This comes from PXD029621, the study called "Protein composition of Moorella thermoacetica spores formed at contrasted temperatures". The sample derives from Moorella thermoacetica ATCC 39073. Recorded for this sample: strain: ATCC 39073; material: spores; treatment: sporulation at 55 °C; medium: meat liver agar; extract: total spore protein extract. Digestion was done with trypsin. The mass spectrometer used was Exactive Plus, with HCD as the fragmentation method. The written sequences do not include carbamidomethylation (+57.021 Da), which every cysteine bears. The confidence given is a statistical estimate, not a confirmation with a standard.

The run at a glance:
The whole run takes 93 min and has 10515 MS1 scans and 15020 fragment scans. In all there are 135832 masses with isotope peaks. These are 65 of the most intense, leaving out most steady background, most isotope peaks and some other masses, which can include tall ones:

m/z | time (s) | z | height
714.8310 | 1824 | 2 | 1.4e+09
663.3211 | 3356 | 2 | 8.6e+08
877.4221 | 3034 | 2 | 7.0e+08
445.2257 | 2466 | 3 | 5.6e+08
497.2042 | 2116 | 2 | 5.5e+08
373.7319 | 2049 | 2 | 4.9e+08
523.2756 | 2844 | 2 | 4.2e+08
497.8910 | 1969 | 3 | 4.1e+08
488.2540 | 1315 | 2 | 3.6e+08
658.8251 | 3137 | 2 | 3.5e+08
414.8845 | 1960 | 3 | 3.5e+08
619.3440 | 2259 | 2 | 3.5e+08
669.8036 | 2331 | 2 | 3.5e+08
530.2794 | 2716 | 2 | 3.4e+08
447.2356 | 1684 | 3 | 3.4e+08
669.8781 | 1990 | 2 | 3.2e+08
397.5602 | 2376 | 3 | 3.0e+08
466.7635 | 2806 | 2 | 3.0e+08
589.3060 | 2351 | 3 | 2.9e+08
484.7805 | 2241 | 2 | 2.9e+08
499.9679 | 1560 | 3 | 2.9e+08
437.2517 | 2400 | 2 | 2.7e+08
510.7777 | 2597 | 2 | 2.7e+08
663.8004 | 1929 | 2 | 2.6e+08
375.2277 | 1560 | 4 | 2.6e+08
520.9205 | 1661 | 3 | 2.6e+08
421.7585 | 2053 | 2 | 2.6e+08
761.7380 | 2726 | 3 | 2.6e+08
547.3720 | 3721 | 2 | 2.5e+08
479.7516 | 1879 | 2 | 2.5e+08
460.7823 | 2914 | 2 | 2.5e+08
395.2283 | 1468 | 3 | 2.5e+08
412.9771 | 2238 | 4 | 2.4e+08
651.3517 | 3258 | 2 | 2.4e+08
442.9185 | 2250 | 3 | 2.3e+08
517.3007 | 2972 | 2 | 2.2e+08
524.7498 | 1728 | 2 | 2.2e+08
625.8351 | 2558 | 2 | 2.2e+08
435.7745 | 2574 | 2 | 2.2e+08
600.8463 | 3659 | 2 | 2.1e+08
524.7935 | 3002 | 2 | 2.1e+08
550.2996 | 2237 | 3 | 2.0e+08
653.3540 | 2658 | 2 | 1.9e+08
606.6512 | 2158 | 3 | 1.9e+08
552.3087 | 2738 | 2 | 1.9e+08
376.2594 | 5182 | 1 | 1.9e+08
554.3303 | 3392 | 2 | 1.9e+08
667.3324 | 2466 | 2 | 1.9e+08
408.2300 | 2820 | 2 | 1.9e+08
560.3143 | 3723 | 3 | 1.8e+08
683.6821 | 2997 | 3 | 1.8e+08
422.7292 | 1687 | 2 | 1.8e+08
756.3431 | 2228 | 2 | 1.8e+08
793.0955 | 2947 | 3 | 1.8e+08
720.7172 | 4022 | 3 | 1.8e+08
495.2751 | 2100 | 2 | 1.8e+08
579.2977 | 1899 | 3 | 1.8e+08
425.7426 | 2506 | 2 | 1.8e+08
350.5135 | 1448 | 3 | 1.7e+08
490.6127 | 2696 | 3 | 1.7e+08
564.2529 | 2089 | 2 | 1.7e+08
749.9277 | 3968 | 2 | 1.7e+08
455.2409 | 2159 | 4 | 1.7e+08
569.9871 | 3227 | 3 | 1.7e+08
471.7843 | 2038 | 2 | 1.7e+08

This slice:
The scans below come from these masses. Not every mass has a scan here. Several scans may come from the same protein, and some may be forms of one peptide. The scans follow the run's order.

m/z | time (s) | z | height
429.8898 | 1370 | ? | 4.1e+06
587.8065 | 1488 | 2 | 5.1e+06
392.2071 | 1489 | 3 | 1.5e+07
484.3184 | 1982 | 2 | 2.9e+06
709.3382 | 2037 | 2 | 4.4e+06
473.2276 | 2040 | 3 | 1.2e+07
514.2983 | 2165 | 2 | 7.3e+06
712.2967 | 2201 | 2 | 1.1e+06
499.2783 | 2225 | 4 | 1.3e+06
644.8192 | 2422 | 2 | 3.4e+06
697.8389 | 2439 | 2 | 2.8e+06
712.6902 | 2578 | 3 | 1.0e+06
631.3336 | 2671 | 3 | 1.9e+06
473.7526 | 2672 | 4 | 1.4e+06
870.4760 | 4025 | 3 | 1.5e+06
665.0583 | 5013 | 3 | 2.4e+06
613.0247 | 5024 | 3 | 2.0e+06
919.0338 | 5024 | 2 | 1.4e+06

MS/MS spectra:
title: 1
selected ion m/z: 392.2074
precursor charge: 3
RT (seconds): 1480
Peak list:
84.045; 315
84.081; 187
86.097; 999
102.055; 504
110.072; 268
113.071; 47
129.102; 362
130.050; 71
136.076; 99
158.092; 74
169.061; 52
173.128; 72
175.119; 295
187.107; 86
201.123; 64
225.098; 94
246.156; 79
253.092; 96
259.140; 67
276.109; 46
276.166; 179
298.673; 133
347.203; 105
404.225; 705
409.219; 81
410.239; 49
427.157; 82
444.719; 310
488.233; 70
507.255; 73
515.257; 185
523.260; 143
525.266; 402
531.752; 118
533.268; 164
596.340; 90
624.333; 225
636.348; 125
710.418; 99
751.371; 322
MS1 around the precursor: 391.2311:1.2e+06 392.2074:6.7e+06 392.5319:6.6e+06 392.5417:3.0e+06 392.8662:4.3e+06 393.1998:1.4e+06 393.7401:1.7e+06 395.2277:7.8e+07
Match: EGLKDVEGATR
P(correct): 0.99
Protein: Succinyl-CoA synthetase (ADP-forming) beta subunit (Moth_0397, Q2RLF8)
Peaks accounted for: {"imm. E-H2O": 84.045, "imm. K-NH3": 84.081, "imm. L/I": 86.097, "a1+": 102.055, "y1-NH3+": 158.092, "b2-H2O+": 169.061, "y1+": 175.119, "y2-NH3+": 259.140, "y2+": 276.166, "y3+": 347.203, "y4+": 404.225, "b4-H2O+": 410.239, "y5-H2O+": 515.257, "b5-H2O+": 525.266, "y5+": 533.268, "b6-H2O+": 624.333}
Probable co-eluting peptide: LSSHDINYAR, charge 3, m/z 392.53; its peaks: b2+ 201.123, y2+ 246.156, y3+ 409.219, y4+ 523.260, y5+ 636.348, y6+ 751.371

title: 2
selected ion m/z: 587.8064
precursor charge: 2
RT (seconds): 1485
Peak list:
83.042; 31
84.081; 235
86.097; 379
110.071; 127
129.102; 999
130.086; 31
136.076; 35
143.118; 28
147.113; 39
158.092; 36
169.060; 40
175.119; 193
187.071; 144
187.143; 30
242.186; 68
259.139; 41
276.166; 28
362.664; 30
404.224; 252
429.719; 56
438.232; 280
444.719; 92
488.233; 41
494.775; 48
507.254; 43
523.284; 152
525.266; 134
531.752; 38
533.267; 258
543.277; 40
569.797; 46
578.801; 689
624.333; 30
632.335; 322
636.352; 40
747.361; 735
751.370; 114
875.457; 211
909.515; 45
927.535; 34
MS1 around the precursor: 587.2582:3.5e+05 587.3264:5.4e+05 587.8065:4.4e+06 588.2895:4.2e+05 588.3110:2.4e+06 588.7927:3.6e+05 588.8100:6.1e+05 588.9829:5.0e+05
Same neutral mass as scan 1, at another charge and at about the same time. Shared peaks include scan 1's y1+, y2+, y4+ and y5+.
Match: EGLKDVEGATR
P(correct): 0.99
Protein: Succinyl-CoA synthetase (ADP-forming) beta subunit (Moth_0397, Q2RLF8)
Peaks accounted for: {"imm. K-NH3": 84.081, "imm. L/I": 86.097, "y1-NH3+": 158.092, "b2-H2O+": 169.060, "y1+": 175.119, "b2+": 187.071, "int LK": 242.186, "y2-NH3+": 259.139, "y2+": 276.166, "y4+": 404.224, "y8-NH3++": 429.719, "y8++": 438.232, "y9++": 494.775, "y10++": 523.284, "b5-H2O+": 525.266, "y5+": 533.267, "b5+": 543.277, "prec-H2O++": 578.801, "b6-H2O+": 624.333, "y6+": 632.335, "y7+": 747.361, "y8+": 875.457}

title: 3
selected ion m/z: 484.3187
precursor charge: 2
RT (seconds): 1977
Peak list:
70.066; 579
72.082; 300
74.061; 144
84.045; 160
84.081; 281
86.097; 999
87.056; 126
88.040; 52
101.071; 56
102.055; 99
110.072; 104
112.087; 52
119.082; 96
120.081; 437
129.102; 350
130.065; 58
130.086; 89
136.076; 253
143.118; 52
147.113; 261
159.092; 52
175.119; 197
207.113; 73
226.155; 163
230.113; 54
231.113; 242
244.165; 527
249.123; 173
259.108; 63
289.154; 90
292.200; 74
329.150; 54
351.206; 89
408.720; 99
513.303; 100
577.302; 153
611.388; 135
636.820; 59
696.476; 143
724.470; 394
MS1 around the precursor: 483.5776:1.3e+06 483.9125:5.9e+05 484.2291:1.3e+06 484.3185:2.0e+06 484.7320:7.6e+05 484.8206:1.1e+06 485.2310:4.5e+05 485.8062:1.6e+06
Match: VLREILPK
P(correct): 0.90
Protein: Succinyl-CoA synthetase (ADP-forming) beta subunit (Moth_0397, Q2RLF8)
Peaks accounted for: {"imm. P": 70.066, "imm. V": 72.082, "imm. E-H2O": 84.045, "imm. K-NH3": 84.081, "imm. L/I": 86.097, "imm. E": 102.055, "imm. R-NH3": 112.087, "y1-H2O+": 129.102, "y1-NH3+": 130.086, "y1+": 147.113, "y2-H2O+": 226.155, "y2+": 244.165, "b5+": 611.388, "a6+": 696.476, "b6+": 724.470}

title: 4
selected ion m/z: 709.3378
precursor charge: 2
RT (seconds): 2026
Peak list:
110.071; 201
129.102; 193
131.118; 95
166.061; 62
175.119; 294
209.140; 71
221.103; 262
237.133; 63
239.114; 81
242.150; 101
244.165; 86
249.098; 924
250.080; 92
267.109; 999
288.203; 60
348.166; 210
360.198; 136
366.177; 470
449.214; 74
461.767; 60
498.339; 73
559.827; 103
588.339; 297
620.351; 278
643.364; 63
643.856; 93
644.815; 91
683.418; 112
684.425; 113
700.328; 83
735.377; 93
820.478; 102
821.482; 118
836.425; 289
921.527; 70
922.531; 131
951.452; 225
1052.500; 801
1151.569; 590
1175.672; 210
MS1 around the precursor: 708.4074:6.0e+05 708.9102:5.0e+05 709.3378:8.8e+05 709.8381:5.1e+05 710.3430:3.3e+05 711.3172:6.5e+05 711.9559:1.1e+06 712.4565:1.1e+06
Match: EHVTDTDFIGQR
P(correct): 0.99
Protein: Succinyl-CoA synthetase (ADP-forming) beta subunit (Moth_0397, Q2RLF8)
Peaks accounted for: {"imm. H": 110.071, "y1+": 175.119, "int HV-CO": 209.140, "int HV": 237.133, "a2+": 239.114, "b2-H2O+": 249.098, "b2+": 267.109, "b3-H2O+": 348.166, "y3+": 360.198, "b3+": 366.177, "b4-H2O+": 449.214, "y5+": 620.351, "y11++": 644.815, "prec-H2O++": 700.328, "y6+": 735.377, "y7+": 836.425, "y8+": 951.452, "y9+": 1052.500, "y10+": 1151.569}
Probable co-eluting peptide: LQGPVTHGQPLIR, charge 2, m/z 708.41; its peaks: b2+ 242.150, y2+ 288.203, y4+ 498.339, y6+ 683.418, y7+ 820.478, y8+ 921.527

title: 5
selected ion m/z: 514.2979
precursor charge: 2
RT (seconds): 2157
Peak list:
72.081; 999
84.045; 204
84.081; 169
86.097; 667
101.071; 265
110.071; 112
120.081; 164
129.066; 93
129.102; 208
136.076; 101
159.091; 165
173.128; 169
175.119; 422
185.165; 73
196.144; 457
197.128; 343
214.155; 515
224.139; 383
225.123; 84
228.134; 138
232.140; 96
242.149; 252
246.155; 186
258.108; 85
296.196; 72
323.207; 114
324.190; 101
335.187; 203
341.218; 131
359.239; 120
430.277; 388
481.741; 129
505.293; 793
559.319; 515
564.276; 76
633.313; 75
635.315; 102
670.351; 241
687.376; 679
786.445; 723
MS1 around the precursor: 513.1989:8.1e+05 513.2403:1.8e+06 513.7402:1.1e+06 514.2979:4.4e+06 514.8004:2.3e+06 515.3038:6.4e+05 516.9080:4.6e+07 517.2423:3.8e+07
Match: QLVQEALAR
P(correct): 0.99
Protein: Farnesyl diphosphate synthase (Moth_1513, Q2RIB7)
Peaks accounted for: {"imm. V": 72.081, "imm. E-H2O": 84.045, "imm. L/I": 86.097, "a1+": 101.071, "y1+": 175.119, "a2+": 214.155, "b2-H2O+": 224.139, "b2-NH3+": 225.123, "int VQ": 228.134, "b2+": 242.149, "y2+": 246.155, "int QE": 258.108, "b3-H2O+": 323.207, "b3-NH3+": 324.190, "y6-H2O++": 335.187, "b3+": 341.218, "y3+": 359.239, "y4+": 430.277, "prec-H2O++": 505.293, "y5+": 559.319, "y6-NH3+": 670.351, "y6+": 687.376, "y7+": 786.445}

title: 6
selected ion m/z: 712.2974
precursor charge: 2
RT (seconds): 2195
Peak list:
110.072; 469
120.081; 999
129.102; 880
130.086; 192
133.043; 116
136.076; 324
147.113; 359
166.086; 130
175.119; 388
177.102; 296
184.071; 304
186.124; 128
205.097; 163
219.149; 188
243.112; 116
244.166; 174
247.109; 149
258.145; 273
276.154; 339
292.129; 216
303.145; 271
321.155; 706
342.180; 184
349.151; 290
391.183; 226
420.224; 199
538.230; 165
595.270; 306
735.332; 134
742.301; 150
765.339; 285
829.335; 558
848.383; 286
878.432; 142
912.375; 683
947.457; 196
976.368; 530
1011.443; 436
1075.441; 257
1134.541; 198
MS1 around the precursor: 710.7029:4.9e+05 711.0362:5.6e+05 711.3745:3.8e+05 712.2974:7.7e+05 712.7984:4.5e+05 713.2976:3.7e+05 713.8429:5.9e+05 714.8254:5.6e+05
Match: GSGFVM[+15.9949]SM[+15.9949]GFDEK
P(correct): 0.99
Protein: Succinyl-CoA synthetase (ADP-forming) beta subunit (Moth_0397, Q2RLF8)
Peaks accounted for: {"imm. F": 120.081, "y1-H2O+": 129.102, "y1-NH3+": 130.086, "y1+": 147.113, "b3-H2O+": 184.071, "y2-H2O+": 258.145, "y2+": 276.154, "int SGF": 292.129, "a4+": 321.155, "b4+": 349.151, "y3+": 391.183, "y9++": 538.230, "y5+": 595.270, "y6+": 742.301, "y7-CH4SO+": 765.339, "b8+": 829.335, "y8-CH4SO+": 912.375, "y8+": 976.368, "y9-CH4SO+": 1011.443, "y9+": 1075.441}

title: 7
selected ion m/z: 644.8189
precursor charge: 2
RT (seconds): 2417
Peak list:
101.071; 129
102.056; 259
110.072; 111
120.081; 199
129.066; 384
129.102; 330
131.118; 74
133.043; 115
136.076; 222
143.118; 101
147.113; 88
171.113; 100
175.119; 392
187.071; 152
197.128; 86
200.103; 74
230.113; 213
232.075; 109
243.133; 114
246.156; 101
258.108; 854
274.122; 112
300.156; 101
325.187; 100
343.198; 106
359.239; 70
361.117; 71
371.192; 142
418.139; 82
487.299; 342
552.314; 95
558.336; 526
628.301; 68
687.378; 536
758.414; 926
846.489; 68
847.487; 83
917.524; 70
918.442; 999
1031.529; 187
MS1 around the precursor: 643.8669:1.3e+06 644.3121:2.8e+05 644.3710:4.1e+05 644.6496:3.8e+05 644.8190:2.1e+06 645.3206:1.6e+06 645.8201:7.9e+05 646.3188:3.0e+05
Match: AGELCAEAGALAR
P(correct): 0.99
Protein: Farnesyl diphosphate synthase (Moth_1513, Q2RIB7)
Peaks accounted for: {"a2+": 101.071, "imm. E": 102.056, "b2+": 129.066, "imm. C(cam)": 133.043, "y1+": 175.119, "int GE": 187.071, "int AGA": 200.103, "a3+": 230.113, "int CA": 232.075, "int EL": 243.133, "y2+": 246.156, "b3+": 258.108, "int LC": 274.122, "int GEL": 300.156, "a4+": 343.198, "y3+": 359.239, "int CAE": 361.117, "b4+": 371.192, "y5+": 487.299, "y6+": 558.336, "y7+": 687.378, "y8+": 758.414, "y9+": 918.442, "y10+": 1031.529}

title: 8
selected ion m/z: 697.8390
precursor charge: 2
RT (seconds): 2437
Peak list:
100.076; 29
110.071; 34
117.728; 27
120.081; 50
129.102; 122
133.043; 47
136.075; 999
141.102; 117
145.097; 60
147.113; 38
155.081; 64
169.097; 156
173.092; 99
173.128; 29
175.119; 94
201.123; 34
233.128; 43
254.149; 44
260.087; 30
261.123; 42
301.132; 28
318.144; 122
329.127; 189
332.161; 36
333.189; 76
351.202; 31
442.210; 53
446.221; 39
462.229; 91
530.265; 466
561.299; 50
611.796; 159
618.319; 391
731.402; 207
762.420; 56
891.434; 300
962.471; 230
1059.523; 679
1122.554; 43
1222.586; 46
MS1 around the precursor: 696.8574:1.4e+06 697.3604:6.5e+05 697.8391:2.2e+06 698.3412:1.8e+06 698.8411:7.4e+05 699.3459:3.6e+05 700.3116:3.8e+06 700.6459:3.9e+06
Match: ATYPACLGVEASR
P(correct): 0.99
Protein: Farnesyl diphosphate synthase (Moth_1513, Q2RIB7)
Peaks accounted for: {"imm. C(cam)": 133.043, "imm. Y": 136.075, "int PA-CO": 141.102, "a2+": 145.097, "b2-H2O+": 155.081, "int PA": 169.097, "b2+": 173.092, "y1+": 175.119, "int YP-CO": 233.128, "int YP": 261.123, "b3-H2O+": 318.144, "int PAC": 329.127, "int YPA": 332.161, "y3+": 333.189, "int PACL": 442.210, "y8++": 446.221, "y4+": 462.229, "y10++": 530.265, "y5+": 561.299, "y11++": 611.796, "y6+": 618.319, "y7+": 731.402, "y8+": 891.434, "y9+": 962.471, "y10+": 1059.523, "y11+": 1222.586}

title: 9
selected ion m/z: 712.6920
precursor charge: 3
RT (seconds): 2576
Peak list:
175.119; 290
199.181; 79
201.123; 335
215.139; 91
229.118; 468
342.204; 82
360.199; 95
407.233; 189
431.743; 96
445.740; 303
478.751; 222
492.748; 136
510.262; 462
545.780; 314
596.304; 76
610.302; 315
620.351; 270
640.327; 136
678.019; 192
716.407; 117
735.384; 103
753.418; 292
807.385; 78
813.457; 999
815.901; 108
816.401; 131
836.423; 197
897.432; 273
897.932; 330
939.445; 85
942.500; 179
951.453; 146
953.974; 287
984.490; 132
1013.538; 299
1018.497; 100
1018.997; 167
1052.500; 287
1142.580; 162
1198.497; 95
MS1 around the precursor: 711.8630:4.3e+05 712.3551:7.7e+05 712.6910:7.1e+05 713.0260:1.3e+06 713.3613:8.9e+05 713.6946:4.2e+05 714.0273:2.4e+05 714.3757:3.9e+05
Match: VEIYGREHVTDTDFIGQR as its M+1 isotope
P(correct): 0.99
Protein: Succinyl-CoA synthetase (ADP-forming) beta subunit (Moth_0397, Q2RLF8)
Peaks accounted for: {"y1+": 175.119, "a2+": 201.123, "b2+": 229.118, "b3+": 342.204, "y3+": 360.199, "b8++": 492.748, "y5+": 620.351, "y6+": 735.384, "y14-NH3++": 807.385, "y14++": 815.901, "y14++ isotope": 816.401, "y7+": 836.423, "y15++": 897.432, "y15++ isotope": 897.932, "y8+": 951.453, "y16++": 953.974, "b8+": 984.490, "y17++": 1018.497, "y17++ isotope": 1018.997, "y9+": 1052.500}

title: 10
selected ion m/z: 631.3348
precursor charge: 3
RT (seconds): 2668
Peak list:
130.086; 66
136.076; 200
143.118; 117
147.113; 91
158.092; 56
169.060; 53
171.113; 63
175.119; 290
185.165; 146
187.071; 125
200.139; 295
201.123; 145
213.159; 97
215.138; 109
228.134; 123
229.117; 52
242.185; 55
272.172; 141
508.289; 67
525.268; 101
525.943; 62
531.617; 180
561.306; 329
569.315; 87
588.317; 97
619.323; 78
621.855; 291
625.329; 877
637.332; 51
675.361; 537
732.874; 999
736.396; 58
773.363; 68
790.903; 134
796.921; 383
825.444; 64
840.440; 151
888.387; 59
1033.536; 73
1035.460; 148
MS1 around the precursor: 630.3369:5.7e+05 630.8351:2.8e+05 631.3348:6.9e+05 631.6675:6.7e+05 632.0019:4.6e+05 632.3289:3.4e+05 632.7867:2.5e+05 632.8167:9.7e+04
Against scan 2, this peptide measures about 717.38 Da heavier. The peaks in common include scan 2's b2+ and y1+. Shifted by that mass, divided by the ion's charge: scan 2's y8++ to 796.921 (y14++ here).
Match: EGLKDVEGATRVEIYGR
P(correct): 0.99
Protein: Succinyl-CoA synthetase (ADP-forming) beta subunit (Moth_0397, Q2RLF8)
Peaks accounted for: {"imm. Y": 136.076, "int GL-CO": 143.118, "y1-NH3+": 158.092, "b2-H2O+": 169.060, "int GL": 171.113, "y1+": 175.119, "b2+": 187.071, "int VE-CO": 201.123, "int VE": 229.117, "int LK": 242.185, "y4+": 508.289, "b5-H2O+": 525.268, "y14+++": 531.617, "y10++": 561.306, "y15+++": 569.315, "y16+++": 588.317, "y5-H2O+": 619.323, "prec-H2O+++": 625.329, "y5+": 637.332, "y12++": 675.361, "y13++": 732.874, "y6+": 736.396, "y14++": 796.921}

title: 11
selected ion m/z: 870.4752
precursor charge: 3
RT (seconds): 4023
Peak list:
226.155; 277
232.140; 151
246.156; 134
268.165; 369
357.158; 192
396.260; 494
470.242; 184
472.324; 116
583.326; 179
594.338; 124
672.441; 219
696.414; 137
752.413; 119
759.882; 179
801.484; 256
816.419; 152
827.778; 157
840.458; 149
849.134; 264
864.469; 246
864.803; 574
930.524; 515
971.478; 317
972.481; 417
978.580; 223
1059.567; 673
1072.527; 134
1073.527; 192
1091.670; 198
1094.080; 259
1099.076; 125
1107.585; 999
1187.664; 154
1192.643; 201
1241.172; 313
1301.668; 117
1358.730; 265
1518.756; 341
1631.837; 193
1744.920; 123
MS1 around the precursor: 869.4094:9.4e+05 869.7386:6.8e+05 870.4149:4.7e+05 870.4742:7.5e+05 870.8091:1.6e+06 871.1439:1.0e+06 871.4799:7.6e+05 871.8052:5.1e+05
Match: KPGLPCVLLLCGNKEEESLAILR
P(correct): 0.99
Protein: Succinyl-CoA synthetase (ADP-forming) beta subunit (Moth_0397, Q2RLF8)
Peaks accounted for: {"b2+": 226.155, "int PGL": 268.165, "int PCV": 357.158, "b4+": 396.260, "int LPCV": 470.242, "y4+": 472.324, "int PCVLL": 583.326, "y10++": 594.338, "y6+": 672.441, "int PCVLLL": 696.414, "b7+": 752.413, "y13++": 759.882, "y7+": 801.484, "y14++": 816.419, "y22+++": 827.778, "b15++": 840.458, "prec-H2O+++": 864.469, "prec-NH3+++": 864.803, "y8+": 930.524, "b9+": 978.580, "y9+": 1059.567, "b10+": 1091.670, "y19-NH3++": 1099.076, "y19++": 1107.585, "y10+": 1187.664, "y21++": 1192.643, "y22++": 1241.172, "y12+": 1358.730, "y13+": 1518.756, "y14+": 1631.837, "y15+": 1744.920}

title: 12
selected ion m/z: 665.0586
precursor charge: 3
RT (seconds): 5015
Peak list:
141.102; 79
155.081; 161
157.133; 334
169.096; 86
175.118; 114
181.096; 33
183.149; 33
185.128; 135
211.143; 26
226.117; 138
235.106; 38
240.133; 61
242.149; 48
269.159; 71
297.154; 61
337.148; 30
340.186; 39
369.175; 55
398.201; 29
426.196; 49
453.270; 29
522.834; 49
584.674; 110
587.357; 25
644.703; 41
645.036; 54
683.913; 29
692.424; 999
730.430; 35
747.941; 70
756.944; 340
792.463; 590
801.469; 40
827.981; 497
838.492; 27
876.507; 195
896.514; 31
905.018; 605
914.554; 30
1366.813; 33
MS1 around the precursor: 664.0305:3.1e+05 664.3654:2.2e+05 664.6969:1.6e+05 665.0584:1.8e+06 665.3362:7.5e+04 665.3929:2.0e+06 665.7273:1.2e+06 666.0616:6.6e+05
Match: ALGPAAEPLELLAGFVLRR
P(correct): 0.99
Protein: Farnesyl diphosphate synthase (Moth_1513, Q2RIB7)
Peaks accounted for: {"int PA-CO": 141.102, "int GP": 155.081, "a2+": 157.133, "int PA": 169.096, "y1+": 175.118, "int PL-CO": 183.149, "b2+": 185.128, "int PL": 211.143, "int GPA": 226.117, "int PAA": 240.133, "b3+": 242.149, "int GPAA": 297.154, "int EPL": 340.186, "int PAAE": 369.175, "int PLEL": 453.270, "y9++": 522.834, "y16+++": 584.674, "y10++": 587.357, "y12-NH3++": 683.913, "y12++": 692.424, "y6-NH3+": 730.430, "y13-H2O++": 747.941, "y13++": 756.944, "y14++": 792.463, "y7-NH3+": 801.469, "y15++": 827.981, "y16++": 876.507, "y17++": 905.018, "y8-NH3+": 914.554, "y12-NH3+": 1366.813}

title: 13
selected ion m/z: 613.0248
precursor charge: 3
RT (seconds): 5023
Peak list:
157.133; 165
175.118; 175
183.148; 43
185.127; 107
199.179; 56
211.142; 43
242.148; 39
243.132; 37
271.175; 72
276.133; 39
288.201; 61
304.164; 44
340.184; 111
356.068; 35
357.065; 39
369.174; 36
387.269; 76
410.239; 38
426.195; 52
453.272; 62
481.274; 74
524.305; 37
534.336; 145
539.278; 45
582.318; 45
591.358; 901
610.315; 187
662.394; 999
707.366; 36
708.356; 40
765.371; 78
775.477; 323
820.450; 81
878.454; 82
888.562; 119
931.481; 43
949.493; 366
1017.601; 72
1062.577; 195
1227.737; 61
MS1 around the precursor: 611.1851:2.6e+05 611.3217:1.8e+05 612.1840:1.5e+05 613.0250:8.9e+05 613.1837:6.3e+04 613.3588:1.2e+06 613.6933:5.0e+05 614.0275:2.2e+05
Relative to scan 12, this peptide measures about 156.10 Da lighter. Recurring here: that scan's b2+, b3+ and y1+.
Match: ALGPAAEPLELLAGFVLR
P(correct): 0.99
Protein: Farnesyl diphosphate synthase (Moth_1513, Q2RIB7)
Peaks accounted for: {"a2+": 157.133, "y1+": 175.118, "int PL-CO": 183.148, "b2+": 185.127, "int PL": 211.142, "b3+": 242.148, "int LE": 243.132, "y2-NH3+": 271.175, "int AGF": 276.133, "y2+": 288.201, "int GFV": 304.164, "int EPL": 340.184, "int PAAE": 369.174, "y3+": 387.269, "b5+": 410.239, "b6+": 481.274, "y4+": 534.336, "a7+": 582.318, "y5+": 591.358, "b7+": 610.315, "y6+": 662.394, "b8+": 707.366, "y7+": 775.477, "b9+": 820.450, "y8+": 888.562, "b10-H2O+": 931.481, "b10+": 949.493, "y9+": 1017.601, "b11+": 1062.577, "y11+": 1227.737}

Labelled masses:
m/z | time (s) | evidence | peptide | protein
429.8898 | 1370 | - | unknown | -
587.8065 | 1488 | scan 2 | EGLKDVEGATR | Succinyl-CoA synthetase (ADP-forming) beta subunit (Q2RLF8)
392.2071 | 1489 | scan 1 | EGLKDVEGATR | Succinyl-CoA synthetase (ADP-forming) beta subunit (Q2RLF8)
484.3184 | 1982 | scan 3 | VLREILPK | Succinyl-CoA synthetase (ADP-forming) beta subunit (Q2RLF8)
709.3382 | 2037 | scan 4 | EHVTDTDFIGQR | Succinyl-CoA synthetase (ADP-forming) beta subunit (Q2RLF8)
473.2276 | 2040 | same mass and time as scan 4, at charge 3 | EHVTDTDFIGQR | Succinyl-CoA synthetase (ADP-forming) beta subunit (Q2RLF8)
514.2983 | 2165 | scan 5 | QLVQEALAR | Farnesyl diphosphate synthase (Q2RIB7)
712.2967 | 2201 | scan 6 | GSGFVM[+15.9949]SM[+15.9949]GFDEK | Succinyl-CoA synthetase (ADP-forming) beta subunit (Q2RLF8)
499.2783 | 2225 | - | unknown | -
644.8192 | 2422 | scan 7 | AGELCAEAGALAR | Farnesyl diphosphate synthase (Q2RIB7)
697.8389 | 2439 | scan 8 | ATYPACLGVEASR | Farnesyl diphosphate synthase (Q2RIB7)
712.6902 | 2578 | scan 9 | VEIYGREHVTDTDFIGQR as its M+1 isotope | Succinyl-CoA synthetase (ADP-forming) beta subunit (Q2RLF8)
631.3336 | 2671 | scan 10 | EGLKDVEGATRVEIYGR | Succinyl-CoA synthetase (ADP-forming) beta subunit (Q2RLF8)
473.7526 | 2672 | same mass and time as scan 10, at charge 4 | EGLKDVEGATRVEIYGR | Succinyl-CoA synthetase (ADP-forming) beta subunit (Q2RLF8)
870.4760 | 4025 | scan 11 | KPGLPCVLLLCGNKEEESLAILR | Succinyl-CoA synthetase (ADP-forming) beta subunit (Q2RLF8)
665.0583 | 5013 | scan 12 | ALGPAAEPLELLAGFVLRR | Farnesyl diphosphate synthase (Q2RIB7)
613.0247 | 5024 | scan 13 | ALGPAAEPLELLAGFVLR | Farnesyl diphosphate synthase (Q2RIB7)
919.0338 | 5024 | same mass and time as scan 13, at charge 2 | ALGPAAEPLELLAGFVLR | Farnesyl diphosphate synthase (Q2RIB7)

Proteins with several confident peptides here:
- Scans 1, 2, 3, 4, 6, 9, 10 and 11: 7 peptides of Succinyl-CoA synthetase (ADP-forming) beta subunit (Moth_0397, Q2RLF8). These scans cover residues 250-262 and 344-403 of its 417 residues.
- Scans 5, 7, 8, 12 and 13: 5 peptides of Farnesyl diphosphate synthase (Moth_1513, Q2RIB7). These scans cover residues 15-23, 249-261 and 264-295 of its 297 residues.